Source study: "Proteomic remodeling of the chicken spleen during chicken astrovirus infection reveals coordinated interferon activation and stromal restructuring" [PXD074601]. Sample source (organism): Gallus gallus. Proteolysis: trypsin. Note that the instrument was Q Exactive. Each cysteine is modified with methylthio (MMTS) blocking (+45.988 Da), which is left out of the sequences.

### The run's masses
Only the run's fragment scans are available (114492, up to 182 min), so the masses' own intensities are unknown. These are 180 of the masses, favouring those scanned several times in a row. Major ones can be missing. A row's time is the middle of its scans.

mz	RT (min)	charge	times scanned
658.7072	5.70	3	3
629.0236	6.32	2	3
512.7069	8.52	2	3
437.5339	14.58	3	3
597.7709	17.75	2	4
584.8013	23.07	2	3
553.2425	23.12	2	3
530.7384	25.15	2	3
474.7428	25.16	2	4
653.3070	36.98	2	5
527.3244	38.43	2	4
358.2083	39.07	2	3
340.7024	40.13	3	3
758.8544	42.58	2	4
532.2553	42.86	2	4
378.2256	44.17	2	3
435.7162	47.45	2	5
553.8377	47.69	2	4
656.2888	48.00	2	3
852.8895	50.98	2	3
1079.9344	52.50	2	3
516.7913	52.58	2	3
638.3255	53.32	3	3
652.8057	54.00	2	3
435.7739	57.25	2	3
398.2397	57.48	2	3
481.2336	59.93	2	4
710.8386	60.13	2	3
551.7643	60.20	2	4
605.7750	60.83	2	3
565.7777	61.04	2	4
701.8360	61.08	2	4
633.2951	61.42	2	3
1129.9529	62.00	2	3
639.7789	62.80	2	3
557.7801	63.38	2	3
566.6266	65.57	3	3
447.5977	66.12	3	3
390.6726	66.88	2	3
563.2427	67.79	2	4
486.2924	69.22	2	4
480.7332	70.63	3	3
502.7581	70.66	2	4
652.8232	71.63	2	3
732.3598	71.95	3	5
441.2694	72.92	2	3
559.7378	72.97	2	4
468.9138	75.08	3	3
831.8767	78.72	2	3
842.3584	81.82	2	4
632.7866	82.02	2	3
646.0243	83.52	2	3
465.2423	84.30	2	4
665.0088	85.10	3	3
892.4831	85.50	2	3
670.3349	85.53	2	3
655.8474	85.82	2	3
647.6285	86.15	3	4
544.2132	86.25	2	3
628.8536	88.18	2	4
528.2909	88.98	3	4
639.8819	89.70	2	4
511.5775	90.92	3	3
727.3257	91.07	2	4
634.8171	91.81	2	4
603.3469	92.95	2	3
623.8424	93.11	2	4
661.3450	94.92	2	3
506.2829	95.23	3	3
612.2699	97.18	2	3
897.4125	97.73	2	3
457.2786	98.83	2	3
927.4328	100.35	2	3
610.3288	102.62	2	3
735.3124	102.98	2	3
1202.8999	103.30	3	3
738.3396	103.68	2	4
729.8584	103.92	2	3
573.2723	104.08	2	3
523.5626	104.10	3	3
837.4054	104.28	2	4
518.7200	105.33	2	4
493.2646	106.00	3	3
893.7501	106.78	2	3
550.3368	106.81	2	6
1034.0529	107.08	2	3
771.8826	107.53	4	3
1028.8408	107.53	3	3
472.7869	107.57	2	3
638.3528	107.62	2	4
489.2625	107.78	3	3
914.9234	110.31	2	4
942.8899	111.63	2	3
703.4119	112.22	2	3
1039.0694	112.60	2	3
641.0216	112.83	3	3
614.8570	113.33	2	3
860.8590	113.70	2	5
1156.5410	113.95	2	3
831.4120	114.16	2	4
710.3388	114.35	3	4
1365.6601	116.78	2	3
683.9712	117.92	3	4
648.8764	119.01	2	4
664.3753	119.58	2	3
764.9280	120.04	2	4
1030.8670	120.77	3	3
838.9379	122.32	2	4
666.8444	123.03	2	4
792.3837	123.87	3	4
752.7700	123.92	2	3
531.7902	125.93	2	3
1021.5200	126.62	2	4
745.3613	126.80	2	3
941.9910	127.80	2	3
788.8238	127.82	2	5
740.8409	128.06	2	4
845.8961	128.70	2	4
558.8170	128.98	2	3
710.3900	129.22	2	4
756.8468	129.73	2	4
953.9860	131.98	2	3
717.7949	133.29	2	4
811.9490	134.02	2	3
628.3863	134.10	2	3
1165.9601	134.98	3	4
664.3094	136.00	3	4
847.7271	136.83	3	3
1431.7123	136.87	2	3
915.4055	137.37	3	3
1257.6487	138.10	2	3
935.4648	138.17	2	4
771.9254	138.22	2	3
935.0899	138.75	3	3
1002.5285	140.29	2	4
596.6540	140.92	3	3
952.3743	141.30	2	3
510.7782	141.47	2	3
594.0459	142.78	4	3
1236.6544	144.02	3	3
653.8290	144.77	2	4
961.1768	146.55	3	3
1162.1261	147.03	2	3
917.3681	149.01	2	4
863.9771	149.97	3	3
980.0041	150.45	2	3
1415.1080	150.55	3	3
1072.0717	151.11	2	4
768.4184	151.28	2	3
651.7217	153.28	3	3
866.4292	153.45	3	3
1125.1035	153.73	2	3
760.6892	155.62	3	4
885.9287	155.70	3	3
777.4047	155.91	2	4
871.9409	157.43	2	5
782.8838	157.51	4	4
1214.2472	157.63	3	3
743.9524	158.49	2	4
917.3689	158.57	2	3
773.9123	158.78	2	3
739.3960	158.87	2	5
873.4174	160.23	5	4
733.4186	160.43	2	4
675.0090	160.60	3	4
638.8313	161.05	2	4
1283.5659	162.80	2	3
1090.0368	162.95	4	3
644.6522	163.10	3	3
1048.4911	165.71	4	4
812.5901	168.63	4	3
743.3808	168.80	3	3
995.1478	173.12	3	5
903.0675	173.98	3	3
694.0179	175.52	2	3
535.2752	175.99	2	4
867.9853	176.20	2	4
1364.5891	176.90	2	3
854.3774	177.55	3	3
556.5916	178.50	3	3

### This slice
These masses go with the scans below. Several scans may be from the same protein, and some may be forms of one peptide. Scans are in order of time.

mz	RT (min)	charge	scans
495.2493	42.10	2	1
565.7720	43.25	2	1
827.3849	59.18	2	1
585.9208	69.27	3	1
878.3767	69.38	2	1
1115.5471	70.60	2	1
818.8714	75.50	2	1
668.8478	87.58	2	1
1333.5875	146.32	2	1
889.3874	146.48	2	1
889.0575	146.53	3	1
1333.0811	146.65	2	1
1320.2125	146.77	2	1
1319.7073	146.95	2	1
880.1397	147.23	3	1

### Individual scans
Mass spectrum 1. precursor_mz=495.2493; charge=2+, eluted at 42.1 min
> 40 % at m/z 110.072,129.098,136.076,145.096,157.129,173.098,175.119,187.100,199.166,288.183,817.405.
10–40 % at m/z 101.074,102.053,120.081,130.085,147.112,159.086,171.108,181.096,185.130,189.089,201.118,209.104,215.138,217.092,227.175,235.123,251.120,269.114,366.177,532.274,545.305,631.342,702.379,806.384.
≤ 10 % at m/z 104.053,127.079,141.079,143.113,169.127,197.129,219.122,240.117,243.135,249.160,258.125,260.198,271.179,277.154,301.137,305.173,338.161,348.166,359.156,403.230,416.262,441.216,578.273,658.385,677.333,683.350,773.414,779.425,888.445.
Best candidate: TADAVEDLR, 0.99
From: Protein kinase C and casein kinase substrate in neurons protein 2 (PACSIN2, O13154)
Peak annotations: a2 145.096 | y1 175.119 | y4-NH3 2+ 258.125 | y2-NH3 271.179 | b4 359.156 | y3 403.230 | y4 532.274 | y5 631.342 | y6 702.379 | y7 817.405 | y8 888.445

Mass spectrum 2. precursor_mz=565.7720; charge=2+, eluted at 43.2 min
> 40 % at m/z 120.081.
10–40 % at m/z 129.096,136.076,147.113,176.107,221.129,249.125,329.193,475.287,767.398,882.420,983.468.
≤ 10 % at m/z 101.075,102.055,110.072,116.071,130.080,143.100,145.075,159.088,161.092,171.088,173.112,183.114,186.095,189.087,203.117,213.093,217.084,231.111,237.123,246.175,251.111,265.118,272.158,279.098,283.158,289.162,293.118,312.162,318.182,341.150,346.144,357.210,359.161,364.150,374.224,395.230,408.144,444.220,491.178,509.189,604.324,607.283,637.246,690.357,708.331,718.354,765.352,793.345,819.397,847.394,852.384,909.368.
Best candidate: FTDYETQVK, 0.99
From: TAR DNA-binding protein 43 (TARDBP, Q5ZLN5)
Peak annotations: Imm-E 102.055 | Imm-F 120.081 | Imm-Y 136.076 | y1 147.113 | a2 221.129 | b2-H2O 231.111 | b2 249.125 | int. DY 279.098 | y3-NH3 357.210 | b3 364.150 | y4 475.287 | int. TDYE 509.189 | y5 604.324 | y6 767.398 | y7 882.420 | y8 983.468

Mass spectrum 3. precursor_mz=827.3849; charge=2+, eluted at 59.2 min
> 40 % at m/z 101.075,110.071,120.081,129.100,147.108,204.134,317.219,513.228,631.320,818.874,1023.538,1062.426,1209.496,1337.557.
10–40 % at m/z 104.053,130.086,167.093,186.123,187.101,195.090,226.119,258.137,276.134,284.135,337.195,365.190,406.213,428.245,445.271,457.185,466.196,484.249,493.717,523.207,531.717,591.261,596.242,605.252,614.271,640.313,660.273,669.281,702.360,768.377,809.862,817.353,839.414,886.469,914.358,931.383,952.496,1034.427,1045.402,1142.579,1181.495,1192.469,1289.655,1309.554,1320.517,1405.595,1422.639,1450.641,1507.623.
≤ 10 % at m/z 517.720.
Best candidate: QSSNRDENMFQIGK, 0.90
From: Activated RNA polymerase II transcriptional coactivator p15 (SUB1, Q5ZK63)
Peak annotations: Imm-M 104.053 | Imm-F 120.081 | y1-NH3 130.086 | y2-H2O 186.123 | y2 204.134 | int. FQ 276.134 | y3 317.219 | b8 2+ 466.196 | b9-NH3 2+ 523.207 | b9 2+ 531.717 | b10-H2O 2+ 596.242 | b10 2+ 605.252 | b11-H2O 2+ 660.273 | b11 2+ 669.281 | p-NH3 2+ 818.874 | b8-NH3 914.358 | b8 931.383 | a9 1034.427 | b9-NH3 1045.402 | b9 1062.426 | a10 1181.495 | b10-NH3 1192.469 | b10 1209.496 | a11 1309.554 | b11-NH3 1320.517 | b11 1337.557 | a12 1422.639 | b12 1450.641

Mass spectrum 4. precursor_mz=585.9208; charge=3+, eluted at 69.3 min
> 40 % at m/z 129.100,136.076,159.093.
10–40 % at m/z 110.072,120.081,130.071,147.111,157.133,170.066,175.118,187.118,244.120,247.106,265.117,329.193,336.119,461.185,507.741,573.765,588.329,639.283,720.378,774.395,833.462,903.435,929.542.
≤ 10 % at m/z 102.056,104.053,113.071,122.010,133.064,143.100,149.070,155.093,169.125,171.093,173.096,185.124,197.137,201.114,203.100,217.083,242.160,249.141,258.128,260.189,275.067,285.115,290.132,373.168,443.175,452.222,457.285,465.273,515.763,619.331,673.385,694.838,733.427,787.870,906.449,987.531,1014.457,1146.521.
Best candidate: EYWMDQEGEMKPGR, 0.99
From: Activated RNA polymerase II transcriptional coactivator p15 (SUB1, Q5ZK63)
Peak annotations: a1 102.056 | Imm-M 104.053 | Imm-Y 136.076 | Imm-W 159.093 | y1 175.118 | a2 265.117 | y3 329.193 | y8 2+ 452.222 | y4 457.285 | b3-H2O 461.185 | y9-NH3 2+ 507.741 | y10 2+ 573.765 | y5 588.329 | y11 2+ 639.283 | y7 774.395 | y8 903.435 | y9-NH3 1014.457 | y10 1146.521
Likely co-fragmented peptide: DGYLTTEELK (2+), giving b3 336.119 | y5 619.331 | y6 720.378 | y7 833.462

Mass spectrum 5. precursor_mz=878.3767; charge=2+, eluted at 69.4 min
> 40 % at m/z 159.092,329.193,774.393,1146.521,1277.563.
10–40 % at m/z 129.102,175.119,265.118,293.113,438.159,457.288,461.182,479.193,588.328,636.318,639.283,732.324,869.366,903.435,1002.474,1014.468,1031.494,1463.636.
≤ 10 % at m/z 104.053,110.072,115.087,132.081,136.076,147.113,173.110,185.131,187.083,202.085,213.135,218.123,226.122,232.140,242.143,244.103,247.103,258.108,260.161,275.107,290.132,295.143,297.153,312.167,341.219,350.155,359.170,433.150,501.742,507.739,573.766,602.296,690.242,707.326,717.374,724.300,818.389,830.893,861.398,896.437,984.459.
Same neutral mass as scan 4, in a different charge state and at about the same time. Shared peaks include that scan's y3, y4, y5, y7, y8, y10, y10 2+ and y11 2+.
Best candidate: EYWMDQEGEMKPGR, 0.99
From: Activated RNA polymerase II transcriptional coactivator p15 (SUB1, Q5ZK63)
Peak annotations: Imm-M 104.053 | Imm-Y 136.076 | Imm-W 159.092 | y1 175.119 | y2 232.140 | int. QE 258.108 | a2 265.118 | b2 293.113 | y3-NH3 312.167 | y3 329.193 | y4 457.288 | b3-H2O 461.182 | b3 479.193 | y9-NH3 2+ 507.739 | y10 2+ 573.766 | y5 588.328 | y11 2+ 639.283 | y6 717.374 | y12 2+ 732.324 | y7 774.393 | p-H2O 2+ 869.366 | y8 903.435 | y9-NH3 1014.468 | y9 1031.494 | y10 1146.521 | y11 1277.563 | y12 1463.636

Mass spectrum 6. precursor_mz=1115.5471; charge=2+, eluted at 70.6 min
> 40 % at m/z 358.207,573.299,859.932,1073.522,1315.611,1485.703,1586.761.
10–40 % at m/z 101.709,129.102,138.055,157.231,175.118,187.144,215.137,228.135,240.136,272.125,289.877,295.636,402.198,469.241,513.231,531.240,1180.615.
Best candidate: ASDGVTLTGINQTGDQVSQPNK, 0.90
From: Protein kinase C and casein kinase substrate in neurons protein 2 (PACSIN2, O13154)
Peak annotations: y1-H2O 129.102 | int. TL-CO 187.144 | int. TL 215.137 | int. IN 228.135 | int. DGV 272.125 | y3 358.207 | y4-NH3 469.241 | b6-H2O 513.231 | b6 531.240 | y5 573.299 | y10 1073.522 | y12 1315.611 | y14 1485.703 | y15 1586.761

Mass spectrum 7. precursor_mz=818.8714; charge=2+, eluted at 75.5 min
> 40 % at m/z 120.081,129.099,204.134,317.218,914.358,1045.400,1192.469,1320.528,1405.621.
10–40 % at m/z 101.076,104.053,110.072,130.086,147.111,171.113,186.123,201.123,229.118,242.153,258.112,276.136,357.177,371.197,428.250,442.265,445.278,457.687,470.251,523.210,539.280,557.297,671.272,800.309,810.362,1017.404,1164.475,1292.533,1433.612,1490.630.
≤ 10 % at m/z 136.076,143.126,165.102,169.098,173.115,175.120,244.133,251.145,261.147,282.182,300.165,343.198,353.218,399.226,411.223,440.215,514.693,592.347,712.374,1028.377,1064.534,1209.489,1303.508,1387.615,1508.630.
Against scan 3, the neutral mass is about 17.03 Da lighter. The peaks in common include that scan's y2 and y3. Moved by the same mass, divided by the ion's charge: that scan's b8 to 914.358, b8 2+ to 457.687, b9 to 1045.400, b9 2+ to 523.210, b10 to 1192.469.
Best candidate: [Gln->pyro-Glu]-QSSNRDENMFQIGK, 0.99
From: Activated RNA polymerase II transcriptional coactivator p15 (SUB1, Q5ZK63)
Peak annotations: Imm-M 104.053 | Imm-F 120.081 | y1-NH3 130.086 | y1 147.111 | int. IG 171.113 | y2-H2O 186.123 | y2 204.134 | a3 258.112 | int. FQ 276.136 | y3 317.218 | y4-NH3 428.250 | y4 445.278 | b8 2+ 457.687 | b9-NH3 2+ 514.693 | b9 2+ 523.210 | y5 592.347 | b6 671.272 | b7 800.309 | p-NH3 2+ 810.362 | b8 914.358 | a9 1017.404 | b9-NH3 1028.377 | b9 1045.400 | a10 1164.475 | b10 1192.469 | a11 1292.533 | b11-NH3 1303.508 | b11 1320.528 | a12 1405.621 | b12 1433.612 | b13 1490.630

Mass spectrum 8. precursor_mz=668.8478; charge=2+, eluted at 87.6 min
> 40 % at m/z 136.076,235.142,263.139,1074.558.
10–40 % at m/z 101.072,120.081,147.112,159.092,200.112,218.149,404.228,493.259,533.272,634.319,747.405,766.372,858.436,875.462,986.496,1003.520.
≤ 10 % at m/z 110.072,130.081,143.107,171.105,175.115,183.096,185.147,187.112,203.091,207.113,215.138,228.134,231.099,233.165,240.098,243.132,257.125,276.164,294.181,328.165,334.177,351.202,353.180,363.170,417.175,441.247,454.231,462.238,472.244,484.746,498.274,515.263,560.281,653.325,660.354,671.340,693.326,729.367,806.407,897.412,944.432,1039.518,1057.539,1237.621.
Best candidate: VYAQQLTEWAK, 0.99
From: Protein kinase C and casein kinase substrate in neurons protein 2 (PACSIN2, O13154)
Peak annotations: Imm-Q 101.072 | Imm-Y 136.076 | y1 147.112 | Imm-W 159.092 | int. LT 215.138 | y2 218.149 | int. TE 231.099 | a2 235.142 | int. QQ 257.125 | b2 263.139 | b3 334.177 | y3 404.228 | int. TEW 417.175 | int. AQQL 441.247 | b4 462.238 | int. QLTE 472.244 | y8-H2O 2+ 493.259 | y4-H2O 515.263 | y4 533.272 | y5 634.319 | y6 747.405 | y7-NH3 858.436 | y7 875.462 | y8-NH3 986.496 | y8 1003.520 | y9-NH3 1057.539 | y9 1074.558 | y10 1237.621

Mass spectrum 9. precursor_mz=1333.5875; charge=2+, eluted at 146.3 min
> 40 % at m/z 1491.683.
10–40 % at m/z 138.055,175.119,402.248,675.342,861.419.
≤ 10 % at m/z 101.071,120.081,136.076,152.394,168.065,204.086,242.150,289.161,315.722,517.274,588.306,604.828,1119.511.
Best candidate: ANQGPGMSMNWPQFEEWSADLNR at M+1, 0.85; none of these, 0.15
From: a variant or close relative of Protein kinase C and casein kinase substrate in neurons protein 2 (PACSIN2, O13154)
Peak annotations: Imm-Q 101.071 | Imm-F 120.081 | y1 175.119 | y2 289.161 | y3 402.248 | y4 517.274 | y5 588.306 | y6 675.342 | y7 861.419 | y9 1119.511 | y12 1491.683

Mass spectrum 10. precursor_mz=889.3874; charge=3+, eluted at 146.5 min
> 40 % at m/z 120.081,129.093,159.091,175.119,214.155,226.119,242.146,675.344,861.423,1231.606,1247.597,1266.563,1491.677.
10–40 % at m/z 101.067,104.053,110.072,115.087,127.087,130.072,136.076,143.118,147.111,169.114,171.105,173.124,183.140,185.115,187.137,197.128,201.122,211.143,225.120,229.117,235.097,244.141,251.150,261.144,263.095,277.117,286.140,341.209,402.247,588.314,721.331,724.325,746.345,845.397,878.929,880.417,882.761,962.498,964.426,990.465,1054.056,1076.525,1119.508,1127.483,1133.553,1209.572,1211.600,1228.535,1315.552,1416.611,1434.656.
Best candidate: ANQGPGMSMNWPQFEEWSADLNR at M+1, 0.35; AN[Deamidated]QGPGMSMNWPQFEEWSADLNR, 0.35; ANQGPGMSMN[Deamidated]WPQFEEWSADLNR, 0.15; none of these, 0.15
The 1 Da shift has two readings: isotope or deamidation.
From: a variant or close relative of Protein kinase C and casein kinase substrate in neurons protein 2 (PACSIN2, O13154)
Peak annotations under the best match: Imm-M 104.053 | Imm-F 120.081 | Imm-W 159.091 | y1 175.119 | y5-NH3 2+ 286.140 | y3 402.247 | y5 588.314 | y6 675.344 | y12 2+ 746.345 | y7 861.423 | y8 990.465 | y9 1119.508 | y10 1266.563 | y12 1491.677

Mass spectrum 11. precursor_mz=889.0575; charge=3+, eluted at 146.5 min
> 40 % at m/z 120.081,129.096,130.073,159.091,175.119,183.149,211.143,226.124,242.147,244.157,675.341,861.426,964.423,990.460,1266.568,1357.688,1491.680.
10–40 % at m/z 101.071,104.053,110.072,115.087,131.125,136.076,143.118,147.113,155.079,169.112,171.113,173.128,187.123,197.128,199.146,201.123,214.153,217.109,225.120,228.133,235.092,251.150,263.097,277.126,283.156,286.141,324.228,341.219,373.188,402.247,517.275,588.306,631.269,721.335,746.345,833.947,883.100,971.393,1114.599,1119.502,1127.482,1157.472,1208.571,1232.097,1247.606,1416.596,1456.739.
Best candidate: ANQGPGMSMNWPQFEEWSADLNR, 0.90
From: a variant or close relative of Protein kinase C and casein kinase substrate in neurons protein 2 (PACSIN2, O13154)
Peak annotations: Imm-Q 101.071 | Imm-M 104.053 | Imm-F 120.081 | Imm-W 159.091 | y1 175.119 | y5-NH3 2+ 286.141 | int. PQF 373.188 | y3 402.247 | y4 517.275 | y5 588.306 | int. PQFEE 631.269 | y6 675.341 | y12 2+ 746.345 | y7 861.426 | y8 990.460 | y9 1119.502 | y10 1266.568 | y12 1491.680

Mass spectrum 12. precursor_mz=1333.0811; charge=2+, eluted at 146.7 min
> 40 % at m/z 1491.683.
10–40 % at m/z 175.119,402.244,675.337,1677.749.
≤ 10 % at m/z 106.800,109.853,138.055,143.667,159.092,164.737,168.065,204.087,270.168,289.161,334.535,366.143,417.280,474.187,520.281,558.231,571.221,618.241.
The same neutral mass as scan 11, at another charge and at about the same time. Recurring here: that scan's y1, y3, y6 and y12.
Best candidate: ANQGPGMSMNWPQFEEWSADLNR, 0.90
From: a variant or close relative of Protein kinase C and casein kinase substrate in neurons protein 2 (PACSIN2, O13154)
Peak annotations: Imm-W 159.092 | y1 175.119 | y2 289.161 | y3 402.244 | y6 675.337 | y12 1491.683 | y13 1677.749

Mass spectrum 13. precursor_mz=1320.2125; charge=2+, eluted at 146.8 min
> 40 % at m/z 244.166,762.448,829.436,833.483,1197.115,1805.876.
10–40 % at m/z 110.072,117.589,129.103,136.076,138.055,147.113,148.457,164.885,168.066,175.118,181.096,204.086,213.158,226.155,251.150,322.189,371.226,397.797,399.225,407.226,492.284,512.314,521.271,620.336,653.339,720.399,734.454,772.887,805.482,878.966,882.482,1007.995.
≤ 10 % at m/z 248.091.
Best candidate: LVEGILHAPEAGWGNLVYVVNYPK at M+1, 0.98
From: TAR DNA-binding protein 43 (TARDBP, Q5ZLN5)
Peak annotations: Imm-H 110.072 | y1-H2O 129.103 | Imm-Y 136.076 | y1 147.113 | b2 213.158 | y2-H2O 226.155 | y2 244.166 | int. LH 251.150 | int. LHA 322.189 | a4 371.226 | b4 399.225 | y3 407.226 | b5 512.314 | y4 521.271 | y5 620.336 | a7 734.454 | b7 762.448 | b15 2+ 772.887 | b16 2+ 829.436 | b8 833.483 | b17 2+ 878.966 | y7 882.482

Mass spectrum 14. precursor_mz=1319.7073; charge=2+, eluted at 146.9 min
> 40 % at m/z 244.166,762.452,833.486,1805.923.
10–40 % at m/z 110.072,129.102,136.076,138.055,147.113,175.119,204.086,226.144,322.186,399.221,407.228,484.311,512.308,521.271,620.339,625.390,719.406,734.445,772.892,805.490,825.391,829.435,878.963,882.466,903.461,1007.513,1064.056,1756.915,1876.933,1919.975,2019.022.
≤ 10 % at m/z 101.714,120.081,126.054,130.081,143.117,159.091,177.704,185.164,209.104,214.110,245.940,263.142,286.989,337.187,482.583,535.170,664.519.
Best candidate: LVEGILHAPEAGWGNLVYVVNYPK, 0.99
From: TAR DNA-binding protein 43 (TARDBP, Q5ZLN5)
Peak annotations: Imm-H 110.072 | y1-H2O 129.102 | Imm-Y 136.076 | y1 147.113 | Imm-W 159.091 | a2 185.164 | int. HA 209.104 | y2 244.166 | int. LHA 322.186 | b4 399.221 | y3 407.228 | a5 484.311 | b5 512.308 | y4 521.271 | y5 620.339 | b6 625.390 | y6 719.406 | b7 762.452 | b15 2+ 772.892 | a8 805.490 | b16 2+ 829.435 | b8 833.486 | b17 2+ 878.963 | y7 882.466 | y16 2+ 903.461 | y18 2+ 1007.513 | y19 2+ 1064.056 | b17 1756.915 | y16 1805.923 | y17 1876.933 | b18 1919.975

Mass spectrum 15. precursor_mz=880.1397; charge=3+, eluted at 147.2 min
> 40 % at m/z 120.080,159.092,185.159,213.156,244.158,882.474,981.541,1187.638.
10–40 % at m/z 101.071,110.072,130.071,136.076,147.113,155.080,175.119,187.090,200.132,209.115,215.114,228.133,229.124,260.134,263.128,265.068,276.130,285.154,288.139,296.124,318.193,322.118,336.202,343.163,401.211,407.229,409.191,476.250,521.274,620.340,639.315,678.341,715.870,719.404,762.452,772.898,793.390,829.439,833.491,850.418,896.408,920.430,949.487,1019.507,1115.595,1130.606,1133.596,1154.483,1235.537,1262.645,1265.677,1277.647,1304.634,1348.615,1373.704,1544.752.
Same neutral mass as scan 14, in a different charge state and at about the same time. Shared peaks include that scan's b15 2+, b16 2+, y1, y3, y4, y5, y6 and y7.
Best candidate: LVEGILHAPEAGWGNLVYVVNYPK, 0.99
From: TAR DNA-binding protein 43 (TARDBP, Q5ZLN5)
Peak annotations: Imm-H 110.072 | Imm-Y 136.076 | y1 147.113 | Imm-W 159.092 | b2 213.156 | int. NL 228.133 | int. GNL 285.154 | y3 407.229 | int. YVVN 476.250 | y4 521.274 | y5 620.340 | b14 2+ 715.870 | y6 719.404 | b7 762.452 | b15 2+ 772.898 | b16 2+ 829.439 | b8 833.491 | y7 882.474 | y8 981.541 | b11 1130.606 | b12 1187.638 | y11 1265.677 | b13 1373.704

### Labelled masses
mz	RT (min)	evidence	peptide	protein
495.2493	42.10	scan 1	TADAVEDLR	PACSIN2
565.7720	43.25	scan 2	FTDYETQVK	TARDBP
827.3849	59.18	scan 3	QSSNRDENMFQIGK	SUB1
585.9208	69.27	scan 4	EYWMDQEGEMKPGR	SUB1
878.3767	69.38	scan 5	EYWMDQEGEMKPGR	SUB1
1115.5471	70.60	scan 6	ASDGVTLTGINQTGDQVSQPNK	PACSIN2
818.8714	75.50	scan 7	[Gln->pyro-Glu]-QSSNRDENMFQIGK	SUB1
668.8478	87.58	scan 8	VYAQQLTEWAK	PACSIN2
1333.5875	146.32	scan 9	ANQGPGMSMNWPQFEEWSADLNR at M+1	a variant or close relative of PACSIN2
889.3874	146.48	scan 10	ANQGPGMSMNWPQFEEWSADLNR at M+1 (uncertain)	a variant or close relative of PACSIN2
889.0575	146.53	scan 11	ANQGPGMSMNWPQFEEWSADLNR	a variant or close relative of PACSIN2
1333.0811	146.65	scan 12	ANQGPGMSMNWPQFEEWSADLNR	a variant or close relative of PACSIN2
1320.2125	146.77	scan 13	LVEGILHAPEAGWGNLVYVVNYPK at M+1	TARDBP
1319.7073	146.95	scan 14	LVEGILHAPEAGWGNLVYVVNYPK	TARDBP
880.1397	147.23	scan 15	LVEGILHAPEAGWGNLVYVVNYPK	TARDBP

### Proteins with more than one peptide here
- Scans 1, 6, 8, 9, 10, 11 and 12: 4 peptides of Protein kinase C and casein kinase substrate in neurons protein 2 (PACSIN2, O13154) or of its close relatives.
- Scans 2, 13, 14 and 15: 2 peptides of TAR DNA-binding protein 43 (TARDBP, Q5ZLN5). These scans cover residues 56-79 and 152-160 of its 414 residues.
- Scans 3, 4, 5 and 7: 2 peptides of Activated RNA polymerase II transcriptional coactivator p15 (SUB1, Q5ZK63). These scans cover residues 54-67 and 86-99 of its 126 residues.